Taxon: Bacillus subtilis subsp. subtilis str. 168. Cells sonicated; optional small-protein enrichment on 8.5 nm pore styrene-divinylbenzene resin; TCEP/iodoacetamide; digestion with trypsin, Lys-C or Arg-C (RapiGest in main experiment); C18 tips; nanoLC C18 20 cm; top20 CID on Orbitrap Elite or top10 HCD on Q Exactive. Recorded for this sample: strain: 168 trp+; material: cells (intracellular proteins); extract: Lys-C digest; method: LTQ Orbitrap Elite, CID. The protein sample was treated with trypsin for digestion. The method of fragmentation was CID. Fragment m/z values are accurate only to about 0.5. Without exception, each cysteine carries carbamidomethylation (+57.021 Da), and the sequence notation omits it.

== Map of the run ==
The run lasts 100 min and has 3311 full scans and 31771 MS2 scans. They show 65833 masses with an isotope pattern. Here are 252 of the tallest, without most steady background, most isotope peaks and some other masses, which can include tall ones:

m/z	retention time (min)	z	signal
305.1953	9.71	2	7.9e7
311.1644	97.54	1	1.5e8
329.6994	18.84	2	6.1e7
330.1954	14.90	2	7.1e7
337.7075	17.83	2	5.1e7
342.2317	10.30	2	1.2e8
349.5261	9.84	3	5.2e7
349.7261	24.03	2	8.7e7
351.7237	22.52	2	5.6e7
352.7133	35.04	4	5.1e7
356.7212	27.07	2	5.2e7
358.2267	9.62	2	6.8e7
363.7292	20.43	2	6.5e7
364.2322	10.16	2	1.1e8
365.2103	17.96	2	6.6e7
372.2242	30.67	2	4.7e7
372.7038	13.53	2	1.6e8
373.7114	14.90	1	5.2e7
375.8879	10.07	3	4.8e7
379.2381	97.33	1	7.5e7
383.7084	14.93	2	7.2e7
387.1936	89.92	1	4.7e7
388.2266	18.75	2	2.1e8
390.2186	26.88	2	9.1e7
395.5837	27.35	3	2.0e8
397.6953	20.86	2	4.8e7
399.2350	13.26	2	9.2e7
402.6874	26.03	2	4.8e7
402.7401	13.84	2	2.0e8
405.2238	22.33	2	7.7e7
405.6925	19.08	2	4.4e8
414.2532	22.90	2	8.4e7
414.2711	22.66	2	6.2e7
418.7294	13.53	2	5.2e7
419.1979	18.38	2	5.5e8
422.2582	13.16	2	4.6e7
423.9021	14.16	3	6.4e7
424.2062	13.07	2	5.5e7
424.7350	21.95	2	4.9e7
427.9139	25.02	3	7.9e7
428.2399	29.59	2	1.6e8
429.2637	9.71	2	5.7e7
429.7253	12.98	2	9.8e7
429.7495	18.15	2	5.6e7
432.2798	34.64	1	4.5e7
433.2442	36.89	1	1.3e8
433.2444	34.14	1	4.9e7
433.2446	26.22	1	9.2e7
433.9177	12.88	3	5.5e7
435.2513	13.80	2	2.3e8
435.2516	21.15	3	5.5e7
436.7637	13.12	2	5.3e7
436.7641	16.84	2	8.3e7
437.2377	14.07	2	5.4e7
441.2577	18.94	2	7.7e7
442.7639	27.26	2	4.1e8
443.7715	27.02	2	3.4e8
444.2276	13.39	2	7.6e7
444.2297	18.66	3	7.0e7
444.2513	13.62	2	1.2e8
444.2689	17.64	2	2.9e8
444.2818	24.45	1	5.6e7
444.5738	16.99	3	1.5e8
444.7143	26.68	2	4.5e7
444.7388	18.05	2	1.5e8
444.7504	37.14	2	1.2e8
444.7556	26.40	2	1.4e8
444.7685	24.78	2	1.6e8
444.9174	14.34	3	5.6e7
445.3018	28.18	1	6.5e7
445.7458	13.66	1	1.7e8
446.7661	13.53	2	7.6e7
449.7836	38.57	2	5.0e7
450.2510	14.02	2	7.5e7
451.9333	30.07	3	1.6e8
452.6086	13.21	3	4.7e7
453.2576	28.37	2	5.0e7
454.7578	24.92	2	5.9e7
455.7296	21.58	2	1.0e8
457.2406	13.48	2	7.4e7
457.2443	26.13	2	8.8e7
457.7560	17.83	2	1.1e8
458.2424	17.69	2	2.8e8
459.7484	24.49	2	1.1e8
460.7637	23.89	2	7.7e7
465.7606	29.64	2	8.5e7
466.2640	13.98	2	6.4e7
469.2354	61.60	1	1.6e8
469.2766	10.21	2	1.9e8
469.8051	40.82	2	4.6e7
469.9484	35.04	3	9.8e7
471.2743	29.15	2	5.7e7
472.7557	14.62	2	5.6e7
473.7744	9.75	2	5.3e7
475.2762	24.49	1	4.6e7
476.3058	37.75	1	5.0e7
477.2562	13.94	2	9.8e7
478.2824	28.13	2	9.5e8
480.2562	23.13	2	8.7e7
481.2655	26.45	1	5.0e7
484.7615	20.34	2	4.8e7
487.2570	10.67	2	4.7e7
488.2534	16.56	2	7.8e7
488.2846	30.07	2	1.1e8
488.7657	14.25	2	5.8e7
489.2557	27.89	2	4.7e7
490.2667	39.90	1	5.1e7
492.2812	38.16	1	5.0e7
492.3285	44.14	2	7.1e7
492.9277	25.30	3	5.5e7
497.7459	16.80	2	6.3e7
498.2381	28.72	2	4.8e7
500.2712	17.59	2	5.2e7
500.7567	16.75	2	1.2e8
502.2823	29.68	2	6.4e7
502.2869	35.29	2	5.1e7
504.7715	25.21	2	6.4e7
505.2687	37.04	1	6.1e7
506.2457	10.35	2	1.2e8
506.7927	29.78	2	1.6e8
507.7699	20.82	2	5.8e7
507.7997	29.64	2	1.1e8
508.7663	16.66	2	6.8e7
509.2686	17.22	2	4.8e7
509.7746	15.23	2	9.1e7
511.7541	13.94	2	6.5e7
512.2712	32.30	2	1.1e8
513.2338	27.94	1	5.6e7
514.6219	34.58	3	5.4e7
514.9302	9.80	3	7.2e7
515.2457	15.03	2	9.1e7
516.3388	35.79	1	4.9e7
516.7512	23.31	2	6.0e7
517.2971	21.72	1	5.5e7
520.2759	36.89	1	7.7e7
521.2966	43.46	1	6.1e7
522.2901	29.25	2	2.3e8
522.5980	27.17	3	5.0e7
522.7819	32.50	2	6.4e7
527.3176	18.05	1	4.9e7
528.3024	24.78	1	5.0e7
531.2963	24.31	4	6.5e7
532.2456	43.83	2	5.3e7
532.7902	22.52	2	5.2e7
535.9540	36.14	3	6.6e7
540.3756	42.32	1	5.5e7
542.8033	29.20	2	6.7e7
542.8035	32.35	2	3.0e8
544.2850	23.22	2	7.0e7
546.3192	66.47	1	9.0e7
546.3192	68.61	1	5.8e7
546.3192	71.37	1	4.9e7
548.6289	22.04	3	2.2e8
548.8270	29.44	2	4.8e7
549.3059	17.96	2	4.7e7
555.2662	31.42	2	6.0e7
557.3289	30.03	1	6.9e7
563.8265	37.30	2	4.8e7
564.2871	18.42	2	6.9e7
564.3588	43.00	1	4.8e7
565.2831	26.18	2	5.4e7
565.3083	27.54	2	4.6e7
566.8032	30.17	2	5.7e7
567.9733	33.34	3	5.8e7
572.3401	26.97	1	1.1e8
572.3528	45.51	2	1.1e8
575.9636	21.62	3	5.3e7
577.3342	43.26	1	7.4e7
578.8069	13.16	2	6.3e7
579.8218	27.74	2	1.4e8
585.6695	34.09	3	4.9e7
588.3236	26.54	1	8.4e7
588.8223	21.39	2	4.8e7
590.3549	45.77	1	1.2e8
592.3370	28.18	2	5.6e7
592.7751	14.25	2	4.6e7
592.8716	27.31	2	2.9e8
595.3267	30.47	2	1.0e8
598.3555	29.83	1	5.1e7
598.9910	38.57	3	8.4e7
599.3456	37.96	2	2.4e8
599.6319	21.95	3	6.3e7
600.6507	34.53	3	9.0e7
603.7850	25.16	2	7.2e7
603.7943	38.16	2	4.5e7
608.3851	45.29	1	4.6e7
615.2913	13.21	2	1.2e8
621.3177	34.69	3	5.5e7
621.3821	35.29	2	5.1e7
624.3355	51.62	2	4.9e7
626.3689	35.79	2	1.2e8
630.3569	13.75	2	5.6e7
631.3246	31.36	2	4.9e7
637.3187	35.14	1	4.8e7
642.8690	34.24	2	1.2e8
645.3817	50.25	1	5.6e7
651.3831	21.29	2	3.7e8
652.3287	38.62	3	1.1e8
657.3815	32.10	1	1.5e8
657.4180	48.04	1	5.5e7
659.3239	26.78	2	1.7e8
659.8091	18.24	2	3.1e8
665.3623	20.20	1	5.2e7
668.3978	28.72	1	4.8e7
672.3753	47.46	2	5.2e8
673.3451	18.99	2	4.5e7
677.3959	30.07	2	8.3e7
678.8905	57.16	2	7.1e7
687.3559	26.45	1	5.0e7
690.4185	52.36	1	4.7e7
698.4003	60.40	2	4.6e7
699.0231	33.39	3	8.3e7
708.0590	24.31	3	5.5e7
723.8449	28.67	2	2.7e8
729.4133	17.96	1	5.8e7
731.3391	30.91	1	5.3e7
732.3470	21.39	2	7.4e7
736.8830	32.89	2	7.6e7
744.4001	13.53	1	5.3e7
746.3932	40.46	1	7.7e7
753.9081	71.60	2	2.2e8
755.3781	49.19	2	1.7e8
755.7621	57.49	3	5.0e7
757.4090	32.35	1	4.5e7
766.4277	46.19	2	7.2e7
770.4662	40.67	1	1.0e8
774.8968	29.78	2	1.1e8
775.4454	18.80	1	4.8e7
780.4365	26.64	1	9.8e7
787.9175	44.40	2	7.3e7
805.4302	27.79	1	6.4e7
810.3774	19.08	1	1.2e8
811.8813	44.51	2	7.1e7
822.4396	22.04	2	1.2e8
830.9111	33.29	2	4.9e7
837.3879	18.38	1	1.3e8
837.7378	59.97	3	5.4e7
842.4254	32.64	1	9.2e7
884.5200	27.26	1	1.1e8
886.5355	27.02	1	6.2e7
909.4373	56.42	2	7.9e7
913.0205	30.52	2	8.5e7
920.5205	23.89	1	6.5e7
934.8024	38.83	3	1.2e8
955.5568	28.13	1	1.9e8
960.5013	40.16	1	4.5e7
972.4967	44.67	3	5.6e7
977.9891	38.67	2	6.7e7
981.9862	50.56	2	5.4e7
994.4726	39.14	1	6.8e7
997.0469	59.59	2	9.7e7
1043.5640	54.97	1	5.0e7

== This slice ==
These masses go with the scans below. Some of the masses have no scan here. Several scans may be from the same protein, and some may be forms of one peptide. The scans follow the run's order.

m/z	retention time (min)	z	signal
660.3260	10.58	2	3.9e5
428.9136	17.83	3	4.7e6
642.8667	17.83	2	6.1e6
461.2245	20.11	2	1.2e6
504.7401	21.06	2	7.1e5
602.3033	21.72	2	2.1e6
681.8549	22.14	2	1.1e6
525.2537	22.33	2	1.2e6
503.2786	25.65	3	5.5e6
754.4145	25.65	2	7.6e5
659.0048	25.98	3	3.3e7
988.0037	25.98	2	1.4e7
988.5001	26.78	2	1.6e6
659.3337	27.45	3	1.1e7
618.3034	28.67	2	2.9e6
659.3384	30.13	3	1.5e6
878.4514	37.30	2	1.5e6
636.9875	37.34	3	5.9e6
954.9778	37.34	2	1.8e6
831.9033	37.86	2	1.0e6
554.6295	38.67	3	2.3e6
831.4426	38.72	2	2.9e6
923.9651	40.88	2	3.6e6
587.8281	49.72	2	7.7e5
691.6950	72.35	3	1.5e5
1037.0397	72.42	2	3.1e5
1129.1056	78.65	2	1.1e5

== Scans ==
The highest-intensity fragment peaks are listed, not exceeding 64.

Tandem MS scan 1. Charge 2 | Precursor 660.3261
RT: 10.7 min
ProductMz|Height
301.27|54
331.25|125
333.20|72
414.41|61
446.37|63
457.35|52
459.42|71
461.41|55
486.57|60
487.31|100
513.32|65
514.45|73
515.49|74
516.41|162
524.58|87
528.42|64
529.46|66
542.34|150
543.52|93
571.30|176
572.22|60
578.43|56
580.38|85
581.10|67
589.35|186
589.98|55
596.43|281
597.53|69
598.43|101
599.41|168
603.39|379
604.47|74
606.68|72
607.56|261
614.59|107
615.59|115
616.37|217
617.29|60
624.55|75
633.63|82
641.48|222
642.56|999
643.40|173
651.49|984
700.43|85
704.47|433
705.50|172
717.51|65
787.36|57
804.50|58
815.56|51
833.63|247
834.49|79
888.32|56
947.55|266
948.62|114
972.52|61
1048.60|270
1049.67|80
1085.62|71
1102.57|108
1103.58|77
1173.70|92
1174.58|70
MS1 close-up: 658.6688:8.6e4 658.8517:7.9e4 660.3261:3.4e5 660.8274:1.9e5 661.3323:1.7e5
Peak labels: y3 +IAK 331.25; y4 +Q 459.42; y5 +G 516.41; y6 +S 603.39; y7 +T 704.47; y8 +E 833.63; y9 +N 947.55; y10 +T 1048.60; y11++ +E 589.35; b5 487.31; b6 +E 616.37; b7 +T 717.51; b8 +S 804.50; b11 +GQI 1102.57; b12 +A 1173.70; y8-H2O 815.56; y11-H2O++ 580.38; b7-NH3 700.43; b8-NH3 787.36; b10-NH3 972.52; b11-NH3 1085.62; p-H2O++ 651.49; y6 13C 604.47; b6 13C 617.29; y7 13C 705.50; y8 13C 834.49; y9 13C 948.62; y10 13C 1049.67; b11 13C 1103.58; b12 13C 1174.58
Leading candidate: AAETNETSGQIAK
Reliability: secure
Could also be: none close

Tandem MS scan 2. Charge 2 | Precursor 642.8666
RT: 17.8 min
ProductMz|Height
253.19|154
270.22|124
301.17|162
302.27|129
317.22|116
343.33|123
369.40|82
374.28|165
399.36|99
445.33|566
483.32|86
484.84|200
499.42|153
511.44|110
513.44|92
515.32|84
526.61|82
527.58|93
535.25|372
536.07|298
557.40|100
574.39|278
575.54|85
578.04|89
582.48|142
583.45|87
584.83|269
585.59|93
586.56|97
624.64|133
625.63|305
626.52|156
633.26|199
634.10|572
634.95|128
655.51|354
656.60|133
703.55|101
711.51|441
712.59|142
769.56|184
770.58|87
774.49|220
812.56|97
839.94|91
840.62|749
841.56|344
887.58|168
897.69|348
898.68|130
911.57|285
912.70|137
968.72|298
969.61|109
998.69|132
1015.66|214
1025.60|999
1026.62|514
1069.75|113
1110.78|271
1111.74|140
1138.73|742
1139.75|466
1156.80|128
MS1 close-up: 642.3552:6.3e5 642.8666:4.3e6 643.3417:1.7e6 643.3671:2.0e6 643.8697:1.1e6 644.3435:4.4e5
Peak labels: y3 +GIK 317.22; y4 +G 374.28; y5 +A 445.33; y6 +E 574.39; y7 +E 703.55; y8 +A 774.49; y9 +I 887.58; y10 +Q 1015.66; y11++ +R 586.56; b2 +IR 270.22; b4 +QI 511.44; b5 +A 582.48; b6 +E 711.51; b7 +E 840.62; b8 +A 911.57; b9 +G 968.72; b10 +G 1025.60; b11 +I 1138.73; y6-NH3 557.40; b2-NH3 253.19; a7 812.56; p-H2O++ 634.10; y6 13C 575.54; b6 13C 712.59; b7 13C 841.56; b8 13C 912.70; b9 13C 969.61; b10 13C 1026.62; b11 13C 1139.75
Leading candidate: IRQIAEEAGGIK
Reliability: secure
Could also be: none close

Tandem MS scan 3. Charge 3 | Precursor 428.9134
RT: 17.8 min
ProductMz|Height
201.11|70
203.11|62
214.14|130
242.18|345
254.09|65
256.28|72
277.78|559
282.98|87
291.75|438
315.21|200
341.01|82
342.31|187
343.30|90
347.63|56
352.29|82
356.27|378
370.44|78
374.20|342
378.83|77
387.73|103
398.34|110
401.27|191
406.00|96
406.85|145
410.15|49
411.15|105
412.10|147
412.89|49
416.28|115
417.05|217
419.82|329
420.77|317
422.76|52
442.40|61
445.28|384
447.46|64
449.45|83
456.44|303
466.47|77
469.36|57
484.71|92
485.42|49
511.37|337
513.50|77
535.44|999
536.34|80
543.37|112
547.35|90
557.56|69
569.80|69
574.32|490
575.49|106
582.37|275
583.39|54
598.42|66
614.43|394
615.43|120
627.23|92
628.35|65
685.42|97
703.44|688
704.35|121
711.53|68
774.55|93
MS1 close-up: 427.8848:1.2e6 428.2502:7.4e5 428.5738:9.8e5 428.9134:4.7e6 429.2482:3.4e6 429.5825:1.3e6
Same neutral mass as scan 2, at another charge and at about the same time. Recurring here: that scan's b4, b5, b6, y4, y5, y6 and y7.
Peak labels: y4 374.20; y5 +A 445.28; y6 +E 574.32; y7 +E 703.44; y7++ 352.29; y8++ +A 387.73; b3 +IRQ 398.34; b4 +I 511.37; b4++ 256.28; b5 +A 582.37; b5++ 291.75; b6 +E 711.53; b8++ +EA 456.44; b9++ +G 484.71; b10++ +G 513.50; b11++ +I 569.80; a2 or y2-H2O 242.18; b6++ or y4-H2O 356.27; y6 13C 575.49; b5 13C 583.39; y7 13C 704.35
Leading candidate: IRQIAEEAGGIK
Reliability: secure
Could also be: none close

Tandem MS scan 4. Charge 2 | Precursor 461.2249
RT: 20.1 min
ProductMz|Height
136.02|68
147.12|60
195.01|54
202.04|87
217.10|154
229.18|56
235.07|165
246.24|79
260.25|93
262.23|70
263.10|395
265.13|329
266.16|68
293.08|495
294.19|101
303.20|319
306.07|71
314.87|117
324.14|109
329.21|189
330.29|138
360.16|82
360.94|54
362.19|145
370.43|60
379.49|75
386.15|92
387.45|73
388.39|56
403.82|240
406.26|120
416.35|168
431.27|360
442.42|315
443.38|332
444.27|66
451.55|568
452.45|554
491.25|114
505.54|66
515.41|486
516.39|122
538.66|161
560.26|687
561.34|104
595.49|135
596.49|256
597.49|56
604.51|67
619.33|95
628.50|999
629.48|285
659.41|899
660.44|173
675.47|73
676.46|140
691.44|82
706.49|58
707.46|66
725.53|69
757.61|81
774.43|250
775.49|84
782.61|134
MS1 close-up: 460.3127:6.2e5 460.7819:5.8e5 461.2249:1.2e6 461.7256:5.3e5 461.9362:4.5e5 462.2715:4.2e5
Peak labels: y2 +AR 246.24; y3 +G 303.20; y4 +Q 431.27; y5 +E 560.26; y6 +V 659.41; y7 +D 774.43; b2 +FD 263.10; b3 +V 362.19; b4 +E 491.25; b5 +Q 619.33; b6 +G 676.46; y2-NH3 229.18; a2 235.07; y5 13C 561.34; y6 13C 660.44; y7 13C 775.49
Leading candidate: FDVEQGAR
Reliability: secure
Could also be: none close

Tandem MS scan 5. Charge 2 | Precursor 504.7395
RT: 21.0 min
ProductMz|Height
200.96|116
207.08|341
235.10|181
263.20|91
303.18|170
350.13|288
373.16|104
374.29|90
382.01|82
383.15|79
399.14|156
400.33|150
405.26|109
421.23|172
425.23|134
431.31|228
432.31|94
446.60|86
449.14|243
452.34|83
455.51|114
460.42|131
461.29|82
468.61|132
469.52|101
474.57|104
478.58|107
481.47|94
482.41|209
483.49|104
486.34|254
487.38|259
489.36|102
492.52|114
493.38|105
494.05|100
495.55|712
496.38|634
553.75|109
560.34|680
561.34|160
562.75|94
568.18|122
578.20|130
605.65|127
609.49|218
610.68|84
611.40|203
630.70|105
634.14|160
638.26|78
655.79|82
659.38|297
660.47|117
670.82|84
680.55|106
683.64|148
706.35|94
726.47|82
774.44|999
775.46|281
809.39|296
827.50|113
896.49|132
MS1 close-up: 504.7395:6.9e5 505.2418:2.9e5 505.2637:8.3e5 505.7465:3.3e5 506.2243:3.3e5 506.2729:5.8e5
Compared with scan 4, the neutral mass is about 87.03 Da heavier. Recurring here: scan 4's y3, y5, y6 and y7. Moved by the same mass: scan 4's b2 to 350.13 (b3 here), b3 to 449.14 (b4 here), b4 to 578.20 (b5 here), b5 to 706.35 (b6 here).
Peak labels: y3 +GAR 303.18; y5 +EQ 560.34; y6 +V 659.38; y7 +D 774.44; b2 +SF 235.10; b3 +D 350.13; b4 +V 449.14; b5 +E 578.20; b6 +Q 706.35; a2 207.08; y4 or b4-H2O 431.31; p-H2O++ 495.55; y5 13C 561.34; y6 13C 660.47; y7 13C 775.46
Leading candidate: SFDVEQGAR
Reliability: secure
Could also be: none close

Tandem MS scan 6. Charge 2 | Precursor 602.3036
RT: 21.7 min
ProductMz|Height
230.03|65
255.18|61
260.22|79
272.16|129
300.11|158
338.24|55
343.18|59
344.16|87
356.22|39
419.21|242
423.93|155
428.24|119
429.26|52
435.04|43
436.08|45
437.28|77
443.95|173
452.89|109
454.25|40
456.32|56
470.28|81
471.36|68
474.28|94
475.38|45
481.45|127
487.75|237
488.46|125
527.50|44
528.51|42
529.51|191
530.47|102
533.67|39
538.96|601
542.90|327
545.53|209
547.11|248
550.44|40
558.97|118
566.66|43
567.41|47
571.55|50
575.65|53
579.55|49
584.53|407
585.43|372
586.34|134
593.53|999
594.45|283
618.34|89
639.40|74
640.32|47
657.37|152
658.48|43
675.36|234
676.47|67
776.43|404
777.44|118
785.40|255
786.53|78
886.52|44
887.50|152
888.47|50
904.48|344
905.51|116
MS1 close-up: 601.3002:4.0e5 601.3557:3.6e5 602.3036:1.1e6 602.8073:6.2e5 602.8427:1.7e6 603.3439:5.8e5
Peak labels: y4 419.21; y6 +AK 618.34; y7 +G 675.36; y7++ 338.24; y8 +T 776.43; y9 +Q 904.48; y9++ 452.89; b2 +WL 300.11; b3 +Q 428.24; b6 +TGA 657.37; b7 +K 785.40; b10++ +PSD 542.90; y9-H2O 886.52; b6-H2O 639.40; a2 272.16; p-H2O++ 593.53; b6 13C 658.48; y7 13C 676.47; y8 13C 777.44; b7 13C 786.53; y9 13C 905.51
Leading candidate: WLQTGAKPSDT
Reliability: secure
Could also be: none close

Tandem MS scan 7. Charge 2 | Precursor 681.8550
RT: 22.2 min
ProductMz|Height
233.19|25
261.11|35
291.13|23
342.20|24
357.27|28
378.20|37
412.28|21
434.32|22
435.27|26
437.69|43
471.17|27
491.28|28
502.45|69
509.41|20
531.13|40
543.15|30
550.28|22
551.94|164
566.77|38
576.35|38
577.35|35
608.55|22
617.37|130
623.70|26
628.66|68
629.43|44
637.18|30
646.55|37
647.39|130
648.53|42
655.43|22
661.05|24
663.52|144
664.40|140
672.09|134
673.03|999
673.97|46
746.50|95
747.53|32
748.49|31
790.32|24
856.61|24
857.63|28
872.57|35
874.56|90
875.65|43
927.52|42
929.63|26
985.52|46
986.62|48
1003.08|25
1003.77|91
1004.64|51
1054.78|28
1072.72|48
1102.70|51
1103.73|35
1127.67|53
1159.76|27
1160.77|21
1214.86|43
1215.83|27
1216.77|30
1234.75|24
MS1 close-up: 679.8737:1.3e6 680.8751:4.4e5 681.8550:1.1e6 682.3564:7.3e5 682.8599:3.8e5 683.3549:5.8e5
Peak labels: y3 +SGK 291.13; y4 +S 378.20; y5 +L 491.28; y6 +R 647.39; y7 +V 746.50; y8 +Q 874.56; y9 +E 1003.77; y10 +V 1102.70; y10++ 551.94; b2 +EM 261.11; b5 +VEQ 617.37; b7 +VR 872.57; b9 +LS 1072.72; b10 +S 1159.76; y8-H2O 856.61; y8-NH3 857.63; y9-NH3 986.62; b3-H2O 342.20; b4-H2O 471.17; a2 233.19; p-H2O++ 673.03; y6 13C 648.53; y7 13C 747.53; y8 13C 875.65; y9 13C 1004.64; y10 13C 1103.73; b10 13C 1160.77
Leading candidate: EMVEQVRLSSGK
Reliability: secure
Could also be: none close

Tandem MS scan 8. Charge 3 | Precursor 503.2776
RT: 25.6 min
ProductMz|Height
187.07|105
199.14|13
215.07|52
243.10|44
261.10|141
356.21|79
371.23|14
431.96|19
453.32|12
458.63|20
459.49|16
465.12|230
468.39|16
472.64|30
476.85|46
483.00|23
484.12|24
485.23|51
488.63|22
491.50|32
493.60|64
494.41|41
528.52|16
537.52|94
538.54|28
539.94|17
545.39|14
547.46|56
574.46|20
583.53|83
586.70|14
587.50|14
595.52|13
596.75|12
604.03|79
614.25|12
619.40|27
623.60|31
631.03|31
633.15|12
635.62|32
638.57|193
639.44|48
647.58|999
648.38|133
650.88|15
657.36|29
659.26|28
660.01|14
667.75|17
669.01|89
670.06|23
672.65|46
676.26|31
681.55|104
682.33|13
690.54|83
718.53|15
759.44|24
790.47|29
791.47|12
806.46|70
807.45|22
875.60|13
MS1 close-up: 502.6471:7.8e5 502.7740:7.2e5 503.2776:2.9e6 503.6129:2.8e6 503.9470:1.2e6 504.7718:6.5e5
Peak labels: y7 790.47; y9++ +FR 547.46; y10++ +I 604.03; y11++ +S 647.58; b2 +DV 215.07; b11++ 631.03; b12++ +T 681.55; y11-H2O++ 638.57; a2 187.07; y12+++ or y8-H2O++ 465.12; y7 13C 791.47
Leading candidate: DVSIFRSERGLTK
Reliability: secure
Could also be: none close

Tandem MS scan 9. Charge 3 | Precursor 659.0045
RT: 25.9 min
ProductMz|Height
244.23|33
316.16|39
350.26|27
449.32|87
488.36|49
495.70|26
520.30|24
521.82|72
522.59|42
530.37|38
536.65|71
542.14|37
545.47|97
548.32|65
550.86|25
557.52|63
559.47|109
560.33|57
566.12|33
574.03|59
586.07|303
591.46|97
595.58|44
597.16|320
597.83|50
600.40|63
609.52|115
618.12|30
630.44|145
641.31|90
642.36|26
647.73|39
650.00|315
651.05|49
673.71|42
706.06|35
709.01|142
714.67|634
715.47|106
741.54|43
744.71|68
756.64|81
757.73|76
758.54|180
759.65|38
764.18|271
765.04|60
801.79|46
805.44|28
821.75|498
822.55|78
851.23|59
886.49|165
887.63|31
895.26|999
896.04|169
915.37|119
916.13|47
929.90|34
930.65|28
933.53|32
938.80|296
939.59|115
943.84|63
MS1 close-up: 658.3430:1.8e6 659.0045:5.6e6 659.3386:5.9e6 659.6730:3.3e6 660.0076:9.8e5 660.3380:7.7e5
Peak labels: y4 488.36; y5 +A 559.47; y6 +A 630.44; y7 +Q 758.54; y9 +GA 886.49; y11++ +AR 557.52; y12++ +G 586.07; y13++ +Q 650.00; y14++ +E 714.67; y15++ +V 764.18; y16++ +D 821.75; y17++ +F 895.26; y17+++ 597.16; y18++ +S 938.80; b4 449.32; b5 +V 548.32; b7 +EQ 805.44; b9 +GA 933.53; b10++ +R 545.47; b11++ +G 574.03; b12++ +A 609.52; b14++ +QA 709.01; b18++ 915.37; b5-H2O 530.37; y7 13C 759.65; y9 13C 887.63
Leading candidate: VSFDVEQGARGAQAANVQK
Reliability: secure
Could also be: none close

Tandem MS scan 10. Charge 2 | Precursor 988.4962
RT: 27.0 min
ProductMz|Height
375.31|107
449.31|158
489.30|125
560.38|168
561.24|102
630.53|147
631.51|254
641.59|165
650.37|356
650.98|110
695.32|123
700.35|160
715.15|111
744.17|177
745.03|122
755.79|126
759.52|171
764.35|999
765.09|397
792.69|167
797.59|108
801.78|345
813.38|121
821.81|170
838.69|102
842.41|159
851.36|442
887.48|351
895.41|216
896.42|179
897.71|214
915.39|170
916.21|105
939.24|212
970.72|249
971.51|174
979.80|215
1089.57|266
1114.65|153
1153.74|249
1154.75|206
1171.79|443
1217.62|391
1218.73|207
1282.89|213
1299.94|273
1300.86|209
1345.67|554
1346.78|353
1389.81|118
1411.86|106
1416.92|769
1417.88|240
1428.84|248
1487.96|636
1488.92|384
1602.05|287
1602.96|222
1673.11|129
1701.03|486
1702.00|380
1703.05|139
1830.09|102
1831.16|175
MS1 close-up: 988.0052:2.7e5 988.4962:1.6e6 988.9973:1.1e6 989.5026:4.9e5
Peak labels: y4 489.30; y5 +A 560.38; y6 +A 631.51; y7 +Q 759.52; y9 +GA 887.48; y11 +AR 1114.65; y12 +G 1171.79; y13 +Q 1299.94; y13++ 650.37; y14 +E 1428.84; y14++ 715.15; y15++ +V 764.35; y18++ +SFD 939.24; b4 449.31; b10 1089.57; b12 +GA 1217.62; b13 +Q 1345.67; b14 +A 1416.92; b15 +A 1487.96; b18 +N[Deamidated]VQ 1830.09; y13-NH3 1282.89; y14-NH3 1411.86; p-H2O++ 979.80; b12 13C 1218.73; y13 13C 1300.86; b13 13C 1346.78; b14 13C 1417.88; b15 13C 1488.92
Leading candidate: VSFDVEQGARGAQAAN[Deamidated]VQK
Reliability: uncertain
Could also be: VSFDVEQGARGAQAANVQ[Deamidated]K (uncertain); VSFDVEQGARGAQ[Deamidated]AANVQK (outside chance)
The peaks do not settle the modification site.

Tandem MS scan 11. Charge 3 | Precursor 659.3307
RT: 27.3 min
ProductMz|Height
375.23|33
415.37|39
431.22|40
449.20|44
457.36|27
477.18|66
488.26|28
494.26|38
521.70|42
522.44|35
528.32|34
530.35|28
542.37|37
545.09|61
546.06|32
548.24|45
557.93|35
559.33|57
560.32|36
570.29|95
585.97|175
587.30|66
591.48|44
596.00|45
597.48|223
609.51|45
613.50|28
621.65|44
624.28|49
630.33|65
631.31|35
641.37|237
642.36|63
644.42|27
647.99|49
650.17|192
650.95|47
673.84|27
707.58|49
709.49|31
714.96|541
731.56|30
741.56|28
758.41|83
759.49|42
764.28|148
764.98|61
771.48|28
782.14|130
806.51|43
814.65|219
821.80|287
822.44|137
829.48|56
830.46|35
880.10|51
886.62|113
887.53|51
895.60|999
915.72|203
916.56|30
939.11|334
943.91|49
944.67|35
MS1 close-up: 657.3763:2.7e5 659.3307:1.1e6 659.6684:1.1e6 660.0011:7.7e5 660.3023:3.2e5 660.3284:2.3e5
Compared with scan 9, this peptide measures about 0.98 Da heavier. Shared peaks include scan 9's y12++, y13++, y14++, y15++, y16++, y17++, y17+++ and y18++.
Peak labels: y4 488.26; y5 +A 559.33; y6 +A 630.33; y7 +Q 758.41; y8 +A 829.48; y12++ 585.97; y13++ +Q[Deamidated] 650.17; y14++ +E 714.96; y15++ +V 764.28; y16++ +D 821.80; y17++ +F 895.60; y17+++ 597.48; y18++ +S 939.11; b4 449.20; b5 +V 548.24; b13++ 673.84; b18++ 915.72; b4-H2O 431.22; y9 or y17-H2O++ 886.62; y6 13C 631.31; y7 13C 759.49; y8 13C 830.46
Leading candidate: VSFDVEQ[Deamidated]GARGAQAANVQK
Reliability: favoured
Could also be: VSFDVEQGARGAQ[Deamidated]AANVQK (outside chance)
The peaks do not settle the modification site.

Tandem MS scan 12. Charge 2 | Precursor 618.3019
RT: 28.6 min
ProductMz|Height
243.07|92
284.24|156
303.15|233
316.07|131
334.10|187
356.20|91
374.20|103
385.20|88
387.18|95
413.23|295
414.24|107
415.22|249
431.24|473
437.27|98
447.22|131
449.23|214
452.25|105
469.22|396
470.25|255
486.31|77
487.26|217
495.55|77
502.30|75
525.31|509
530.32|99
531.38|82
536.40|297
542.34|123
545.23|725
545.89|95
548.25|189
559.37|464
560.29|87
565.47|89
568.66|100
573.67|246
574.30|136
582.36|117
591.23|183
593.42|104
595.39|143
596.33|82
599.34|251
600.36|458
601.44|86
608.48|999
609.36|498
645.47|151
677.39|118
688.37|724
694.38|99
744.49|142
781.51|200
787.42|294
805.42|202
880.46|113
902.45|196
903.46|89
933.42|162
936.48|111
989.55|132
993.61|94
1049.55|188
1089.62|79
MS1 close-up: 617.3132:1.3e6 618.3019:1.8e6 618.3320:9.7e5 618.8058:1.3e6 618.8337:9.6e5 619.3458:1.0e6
Compared with scan 5, the neutral mass is about 227.12 Da heavier. Shifted by that mass: that scan's b5 to 805.42 (b7 here), b6 to 933.42 (b9 here), y5 to 787.42 (y8 here).
Peak labels: y3 +RGA 303.15; y4 +A 374.20; y5 +G 431.24; y6 +Q 559.37; y7 +E 688.37; y8 +V 787.42; y9 +D 902.45; y10 +F 1049.55; y10++ 525.31; b3 +VSF 334.10; b4 +D 449.23; b5 +V 548.25; b6 +E 677.39; b7 +Q 805.42; b9 +GA 933.42; b10 +R 1089.62; b10++ 545.23; y4-H2O 356.20; y5-H2O 413.23; b5-H2O 530.32; y6 13C 560.29; y9 13C 903.46
Leading candidate: VSFDVEQGARGA
Reliability: secure
Could also be: none close

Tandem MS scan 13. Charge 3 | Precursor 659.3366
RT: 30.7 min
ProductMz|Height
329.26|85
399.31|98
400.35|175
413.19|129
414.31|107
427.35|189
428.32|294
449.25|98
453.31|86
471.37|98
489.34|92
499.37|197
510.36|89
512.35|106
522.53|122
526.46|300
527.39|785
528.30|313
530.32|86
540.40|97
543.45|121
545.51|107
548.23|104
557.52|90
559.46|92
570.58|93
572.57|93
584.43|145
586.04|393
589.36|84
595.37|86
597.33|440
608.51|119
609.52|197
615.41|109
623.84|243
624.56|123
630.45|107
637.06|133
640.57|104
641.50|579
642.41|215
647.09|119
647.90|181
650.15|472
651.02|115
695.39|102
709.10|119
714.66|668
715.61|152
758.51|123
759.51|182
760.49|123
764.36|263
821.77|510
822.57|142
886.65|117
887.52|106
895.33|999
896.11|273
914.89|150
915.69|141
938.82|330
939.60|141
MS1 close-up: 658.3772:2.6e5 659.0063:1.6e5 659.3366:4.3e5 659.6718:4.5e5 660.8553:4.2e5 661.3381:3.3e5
Peak labels: y5 559.46; y6 +A 630.45; y7 +Q[Deamidated] 759.51; y10++ +RGA 522.53; y12++ +GA 586.04; y13++ +Q 650.15; y14++ +E 714.66; y15++ +V 764.36; y16++ +D 821.77; y17++ +F 895.33; y17+++ 597.33; y18++ +S 938.82; b4 449.25; b5 +V 548.23; b10++ 545.51; b12++ +GA 609.52
Leading candidate: VSFDVEQGARGAQ[Deamidated]AANVQK
Reliability: uncertain
Could also be: VSFDVEQ[Deamidated]GARGAQAANVQK (outside chance); VSFDVEQGARGAQAANVQ[Deamidated]K (outside chance); VSFDVEQGARGAQAAN[Deamidated]VQK (outside chance)
The peaks do not settle the modification site.

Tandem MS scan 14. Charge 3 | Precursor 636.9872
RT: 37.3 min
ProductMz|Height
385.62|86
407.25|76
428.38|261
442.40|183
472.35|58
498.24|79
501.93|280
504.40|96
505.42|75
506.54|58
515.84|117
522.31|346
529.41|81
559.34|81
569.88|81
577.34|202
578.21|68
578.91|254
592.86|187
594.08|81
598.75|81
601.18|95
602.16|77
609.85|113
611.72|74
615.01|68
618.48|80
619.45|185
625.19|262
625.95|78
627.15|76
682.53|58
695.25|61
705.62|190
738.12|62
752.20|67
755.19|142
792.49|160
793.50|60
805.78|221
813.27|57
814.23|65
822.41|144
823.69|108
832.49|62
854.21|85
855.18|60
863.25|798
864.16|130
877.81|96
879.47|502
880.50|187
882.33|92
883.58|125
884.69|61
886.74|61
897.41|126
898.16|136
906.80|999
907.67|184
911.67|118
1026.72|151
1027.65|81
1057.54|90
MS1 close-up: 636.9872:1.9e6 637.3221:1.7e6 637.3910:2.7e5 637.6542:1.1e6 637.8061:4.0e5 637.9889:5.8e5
Peak labels: y3 +MEK 407.25; y5 +GI 577.34; y7 +SQ 792.49; y8 +S 879.47; y9 +F 1026.72; y13++ 755.19; y14++ +T 805.78; y15++ +D 863.25; y16++ +S 906.80; b8 883.58; b8++ 442.40; b9++ +F 515.84; b14++ 752.20; b16++ +ME 882.33; a5 472.35; b10++ or y5-H2O 559.34; y12++ or y6 705.62; y5 13C 578.21; y7 13C 793.50; y8 13C 880.50; b8 13C 884.69; y9 13C 1027.65
Leading candidate: PSDTVRNLFSSQGIMEK
Reliability: secure
Could also be: none close

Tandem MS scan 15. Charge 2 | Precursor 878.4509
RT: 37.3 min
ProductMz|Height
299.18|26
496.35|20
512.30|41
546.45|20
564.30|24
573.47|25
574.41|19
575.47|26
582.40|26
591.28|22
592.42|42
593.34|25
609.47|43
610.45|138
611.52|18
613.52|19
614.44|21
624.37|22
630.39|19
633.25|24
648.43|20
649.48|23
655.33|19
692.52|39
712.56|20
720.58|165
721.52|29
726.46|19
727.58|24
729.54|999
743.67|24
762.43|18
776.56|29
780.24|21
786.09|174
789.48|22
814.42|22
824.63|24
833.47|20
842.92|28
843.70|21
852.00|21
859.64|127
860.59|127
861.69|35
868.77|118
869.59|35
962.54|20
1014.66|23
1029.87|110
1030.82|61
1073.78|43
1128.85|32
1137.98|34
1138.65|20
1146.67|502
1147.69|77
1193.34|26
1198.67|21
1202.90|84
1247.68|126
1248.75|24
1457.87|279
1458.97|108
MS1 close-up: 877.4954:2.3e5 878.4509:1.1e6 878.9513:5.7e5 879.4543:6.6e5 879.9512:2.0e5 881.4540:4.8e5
Peak labels: y5 546.45; y11 1146.67; y12 +T 1247.68; y12++ 624.37; y14 +PL 1457.87; y14++ 729.54; y15++ +I 786.09; b3 +GQI 299.18; b6 +PLT 610.45; y14-H2O++ 720.58; b6-H2O 592.42; b9-H2O 833.47; a6 582.40; b6 13C 611.52; y11 13C 1147.69; y12 13C 1248.75; y14 13C 1458.97
Leading candidate: GQIPLTPSGEMVNGDIK
Reliability: probable
Could also be: none close

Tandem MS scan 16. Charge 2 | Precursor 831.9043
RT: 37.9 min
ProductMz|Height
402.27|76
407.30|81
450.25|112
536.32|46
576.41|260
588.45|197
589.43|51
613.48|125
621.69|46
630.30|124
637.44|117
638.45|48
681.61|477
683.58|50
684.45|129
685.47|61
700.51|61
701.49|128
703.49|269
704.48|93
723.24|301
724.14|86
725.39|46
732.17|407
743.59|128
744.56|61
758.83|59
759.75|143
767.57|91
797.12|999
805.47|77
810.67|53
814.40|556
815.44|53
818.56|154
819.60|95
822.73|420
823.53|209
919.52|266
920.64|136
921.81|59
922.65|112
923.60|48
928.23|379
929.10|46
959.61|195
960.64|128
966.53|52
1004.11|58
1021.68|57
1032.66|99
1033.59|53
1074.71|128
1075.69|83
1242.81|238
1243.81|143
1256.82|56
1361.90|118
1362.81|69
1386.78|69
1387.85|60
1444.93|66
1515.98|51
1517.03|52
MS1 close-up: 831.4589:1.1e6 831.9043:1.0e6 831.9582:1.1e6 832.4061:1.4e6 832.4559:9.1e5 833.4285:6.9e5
Peak labels: y3 +PYK 407.30; y4 +E 536.32; y5 +T 637.44; y7 +VW 922.65; y8 +V 1021.68; y11 +PDQ 1361.90; y11++ 681.61; y12++ +T 732.17; b11 1256.82; y6-H2O 805.47; b7-H2O 723.24; p-H2O++ 822.73; y5 13C 638.45; b7-H2O 13C 724.14; y7 13C 923.60; y11 13C 1362.81
Leading candidate: AETPDQVVWTEPYK
Reliability: secure
Could also be: none close

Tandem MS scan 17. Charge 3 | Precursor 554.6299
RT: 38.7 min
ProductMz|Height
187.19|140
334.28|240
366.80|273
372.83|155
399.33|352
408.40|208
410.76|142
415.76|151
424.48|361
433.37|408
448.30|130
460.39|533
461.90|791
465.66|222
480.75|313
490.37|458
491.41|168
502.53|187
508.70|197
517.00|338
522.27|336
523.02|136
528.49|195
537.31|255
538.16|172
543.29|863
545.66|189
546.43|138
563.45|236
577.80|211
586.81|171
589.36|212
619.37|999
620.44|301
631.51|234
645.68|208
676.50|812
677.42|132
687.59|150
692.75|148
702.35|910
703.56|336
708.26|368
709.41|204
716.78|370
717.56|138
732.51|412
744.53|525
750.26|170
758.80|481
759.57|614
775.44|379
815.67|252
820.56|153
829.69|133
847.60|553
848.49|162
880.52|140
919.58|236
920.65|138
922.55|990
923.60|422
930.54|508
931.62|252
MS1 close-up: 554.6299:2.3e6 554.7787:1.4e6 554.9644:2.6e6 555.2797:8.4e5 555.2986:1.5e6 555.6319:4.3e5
Peak labels: y4 490.37; y5 +E 619.37; y6 +L 732.51; y6++ 366.80; y7 +D 847.60; y7++ 424.48; y8++ +L 480.75; y9++ +L 537.31; b5 589.36; b6 +L 702.35; b7 +L 815.67; b7++ 408.40; b8 +D 930.54; b9++ +L 522.27; b10++ +E 586.81; b12++ +NQ 708.26; b13++ +T 758.80; y9-H2O++ 528.49; y4 13C 491.41; y5 13C 620.44; y7 13C 848.49; b8 13C 931.62
Leading candidate: KVETMLLDLENQTK
Reliability: secure
Could also be: none close

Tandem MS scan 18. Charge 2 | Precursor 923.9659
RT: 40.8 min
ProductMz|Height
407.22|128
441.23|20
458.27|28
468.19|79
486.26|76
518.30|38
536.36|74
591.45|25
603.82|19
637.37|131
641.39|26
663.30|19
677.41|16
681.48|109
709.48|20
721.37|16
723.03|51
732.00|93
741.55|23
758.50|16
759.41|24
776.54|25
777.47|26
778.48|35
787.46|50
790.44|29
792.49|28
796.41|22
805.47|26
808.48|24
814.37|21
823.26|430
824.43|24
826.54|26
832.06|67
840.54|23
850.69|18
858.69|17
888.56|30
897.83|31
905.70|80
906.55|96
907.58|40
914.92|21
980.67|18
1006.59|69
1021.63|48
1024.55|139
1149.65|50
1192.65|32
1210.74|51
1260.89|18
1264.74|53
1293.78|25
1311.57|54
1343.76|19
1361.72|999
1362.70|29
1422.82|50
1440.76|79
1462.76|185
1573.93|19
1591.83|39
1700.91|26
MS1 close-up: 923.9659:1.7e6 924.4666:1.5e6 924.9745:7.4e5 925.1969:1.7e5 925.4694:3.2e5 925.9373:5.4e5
Relative to scan 16, this peptide measures about 184.12 Da heavier. Recurring here: scan 16's y3, y4, y5, y8, y11, y11++ and y12++. Moved by the same mass: scan 16's b11 to 1440.76 (b13 here).
Peak labels: y3 +PYK 407.22; y4 +E 536.36; y5 +T 637.37; y6 +W 823.26; y8 +VV 1021.63; y9 +Q 1149.65; y10 +D 1264.74; y11 +P 1361.72; y11++ 681.48; y12 +T 1462.76; y12++ 732.00; y13 +E 1591.83; y13++ 796.41; y14++ +A 832.06; b5 486.26; b8 +PDQ 826.54; b10 +VV 1024.55; b11 +W 1210.74; b12 +T 1311.57; b13 +E 1440.76; b15 +PY 1700.91; y4-H2O 518.30; y6-H2O 805.47; y11-H2O 1343.76; b8-H2O 808.48; b10-H2O 1006.59; b11-H2O 1192.65; b12-H2O 1293.78; b13-H2O 1422.82; a5 458.27; y6 13C 824.43; y11 13C 1362.70
Leading candidate: LAAETPDQVVWTEPYK
Reliability: secure
Could also be: none close

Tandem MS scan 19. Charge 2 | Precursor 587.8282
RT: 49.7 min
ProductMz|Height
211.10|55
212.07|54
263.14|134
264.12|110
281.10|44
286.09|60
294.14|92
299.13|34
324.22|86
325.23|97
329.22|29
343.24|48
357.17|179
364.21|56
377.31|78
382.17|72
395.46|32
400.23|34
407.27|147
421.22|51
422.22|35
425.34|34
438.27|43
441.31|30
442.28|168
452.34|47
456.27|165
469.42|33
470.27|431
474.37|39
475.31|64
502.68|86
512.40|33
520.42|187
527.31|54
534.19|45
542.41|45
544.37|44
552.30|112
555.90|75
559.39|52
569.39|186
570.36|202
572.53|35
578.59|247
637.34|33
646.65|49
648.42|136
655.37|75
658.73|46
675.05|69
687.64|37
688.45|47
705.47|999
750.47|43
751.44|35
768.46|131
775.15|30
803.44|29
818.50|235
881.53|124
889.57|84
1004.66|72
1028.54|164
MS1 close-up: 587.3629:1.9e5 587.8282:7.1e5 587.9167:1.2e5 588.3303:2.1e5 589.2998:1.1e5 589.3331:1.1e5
Peak labels: y2 +M[Oxidation]K 294.14; y3 +L 407.27; y4 +L 520.42; y5 +Q 648.42; y6 +G 705.47; y7 +L 818.50; y8 +A 889.57; y9 +D 1004.66; y10++ +L 559.39; b3 +GLD 286.09; b4 +A 357.17; b5 +L 470.27; b6 +G 527.31; b7 +Q 655.37; b8 +L 768.46; b9 +L 881.53; b10 +M[Oxidation] 1028.54; y6-NH3 688.45; b5-H2O 452.34; b7-H2O 637.34; b8-H2O 750.47; a4 329.22; a5 442.28
Leading candidate: GLDALGQLLM[Oxidation]K
Reliability: secure
Could also be: none close

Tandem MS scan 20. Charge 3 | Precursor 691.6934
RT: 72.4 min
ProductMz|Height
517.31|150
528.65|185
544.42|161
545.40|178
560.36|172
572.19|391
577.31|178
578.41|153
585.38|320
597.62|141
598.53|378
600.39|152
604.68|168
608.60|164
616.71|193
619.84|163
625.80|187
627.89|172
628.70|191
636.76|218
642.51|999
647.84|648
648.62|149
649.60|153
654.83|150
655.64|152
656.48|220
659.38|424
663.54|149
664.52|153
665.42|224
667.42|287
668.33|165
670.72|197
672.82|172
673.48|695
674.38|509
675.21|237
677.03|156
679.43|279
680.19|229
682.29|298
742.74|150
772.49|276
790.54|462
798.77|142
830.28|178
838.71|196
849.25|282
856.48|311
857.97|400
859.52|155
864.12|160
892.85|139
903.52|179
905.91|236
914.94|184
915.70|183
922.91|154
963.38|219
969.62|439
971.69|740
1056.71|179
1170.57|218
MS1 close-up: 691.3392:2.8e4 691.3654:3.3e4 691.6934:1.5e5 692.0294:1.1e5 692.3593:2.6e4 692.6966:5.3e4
Peak labels: y7 790.54; y8 +I 903.52; b5 585.38; b8 +VTA 856.48; b9 +I 969.62; b10 +S 1056.71; b12++ +NI 642.51; b16++ 857.97; b18++ +NL 971.69; y7-H2O 772.49; b6-NH3 667.42; a6 656.48; b6-NH3 13C 668.33
Leading candidate: NIEEVVTAISNISDQTNLL
Reliability: probable
Could also be: none close

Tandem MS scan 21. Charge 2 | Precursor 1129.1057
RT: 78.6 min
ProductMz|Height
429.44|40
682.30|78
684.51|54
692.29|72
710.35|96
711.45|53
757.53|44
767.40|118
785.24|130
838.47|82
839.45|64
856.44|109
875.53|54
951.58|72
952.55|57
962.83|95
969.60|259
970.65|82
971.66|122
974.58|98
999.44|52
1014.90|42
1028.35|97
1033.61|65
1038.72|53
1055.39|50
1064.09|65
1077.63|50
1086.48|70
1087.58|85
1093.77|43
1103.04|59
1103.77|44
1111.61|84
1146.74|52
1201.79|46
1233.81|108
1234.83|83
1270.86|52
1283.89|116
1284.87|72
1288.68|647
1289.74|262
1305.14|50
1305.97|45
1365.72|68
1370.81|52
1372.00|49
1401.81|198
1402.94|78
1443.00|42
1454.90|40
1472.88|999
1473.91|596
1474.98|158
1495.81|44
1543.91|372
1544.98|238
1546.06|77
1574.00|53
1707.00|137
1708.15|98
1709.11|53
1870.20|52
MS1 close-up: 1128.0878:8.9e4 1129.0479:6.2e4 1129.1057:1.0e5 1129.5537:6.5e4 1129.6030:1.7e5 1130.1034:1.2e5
Against scan 20, this peptide measures about 184.14 Da heavier. The peaks in common include scan 20's b8 and b9. Shifted by that mass: scan 20's y7 to 974.58 (y9 here), y8 to 1087.58 (y10 here).
Peak labels: y4 429.44; y9 974.58; y10 +I 1087.58; y11 +N 1201.79; y12 +S 1288.68; y13 +I 1401.81; y14 +A 1472.88; y15 +T 1574.00; b6 684.51; b8 +TA 856.44; b9 +I 969.60; b12 +SNI 1283.89; b13 +S 1370.81; y14-H2O 1454.90; b7-H2O 767.40; b8-H2O 838.47; b9-H2O 951.58; b10-H2O 1038.72; a7 757.53; b9 13C 970.65; b12 13C 1284.87; y12 13C 1289.74; b13 13C 1372.00; y13 13C 1402.94; y14 13C 1473.91
Leading candidate: NIEEVVTAISNISDQTNLLAL
Reliability: probable
Could also be: none close

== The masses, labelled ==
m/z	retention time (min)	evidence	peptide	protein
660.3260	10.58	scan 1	AAETNETSGQIAK	mcpC
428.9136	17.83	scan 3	IRQIAEEAGGIK	mcpC
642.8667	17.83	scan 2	IRQIAEEAGGIK	mcpC
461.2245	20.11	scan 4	FDVEQGAR	cspC
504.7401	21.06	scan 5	SFDVEQGAR	cspC
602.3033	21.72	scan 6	WLQTGAKPSDT	rpsP
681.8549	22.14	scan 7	EMVEQVRLSSGK	mcpC
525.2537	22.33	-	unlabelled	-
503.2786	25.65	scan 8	DVSIFRSERGLTK	sufB
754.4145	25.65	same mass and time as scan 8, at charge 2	DVSIFRSERGLTK	sufB
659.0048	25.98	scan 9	VSFDVEQGARGAQAANVQK	cspC
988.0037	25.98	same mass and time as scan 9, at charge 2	VSFDVEQGARGAQAANVQK	cspC
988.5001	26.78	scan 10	VSFDVEQGARGAQAAN[Deamidated]VQK (site uncertain)	cspC
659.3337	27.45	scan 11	VSFDVEQ[Deamidated]GARGAQAANVQK (site uncertain)	cspC
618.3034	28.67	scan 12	VSFDVEQGARGA	cspC
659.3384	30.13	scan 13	VSFDVEQGARGAQ[Deamidated]AANVQK (only a guess)	cspC, if the peptide is right
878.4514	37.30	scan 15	GQIPLTPSGEMVNGDIK	ridA
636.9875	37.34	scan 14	PSDTVRNLFSSQGIMEK	rpsP
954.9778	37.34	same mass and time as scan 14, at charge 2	PSDTVRNLFSSQGIMEK	rpsP
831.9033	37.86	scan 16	AETPDQVVWTEPYK	mcpC
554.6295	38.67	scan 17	KVETMLLDLENQTK	mcpC
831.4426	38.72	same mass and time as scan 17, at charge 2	KVETMLLDLENQTK	mcpC
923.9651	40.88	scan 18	LAAETPDQVVWTEPYK	mcpC
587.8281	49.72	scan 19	GLDALGQLLM[Oxidation]K	mcpC
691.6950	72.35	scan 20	NIEEVVTAISNISDQTNLL	mcpC
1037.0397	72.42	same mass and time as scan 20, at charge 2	NIEEVVTAISNISDQTNLL	mcpC
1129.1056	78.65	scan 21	NIEEVVTAISNISDQTNLLAL	mcpC

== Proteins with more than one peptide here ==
- Scans 1, 2, 3, 7, 16, 17, 18, 19, 20 and 21: 9 peptides of Methyl-accepting chemotaxis protein McpC (mcpC, P54576). These scans cover residues 138-153, 347-358, 370-382, 412-423, 436-446 and 456-490 of its 655 residues.
- Scans 4, 5, 9, 10, 11 and 12: 4 peptides of Cold shock protein CspC (cspC, P39158). These scans cover residues 47-65 of its 66 residues. Scan 13 may belong here too.
- Scans 6 and 14: 2 peptides of Small ribosomal subunit protein bS16 (rpsP, P21474). These scans cover residues 59-82 of its 90 residues.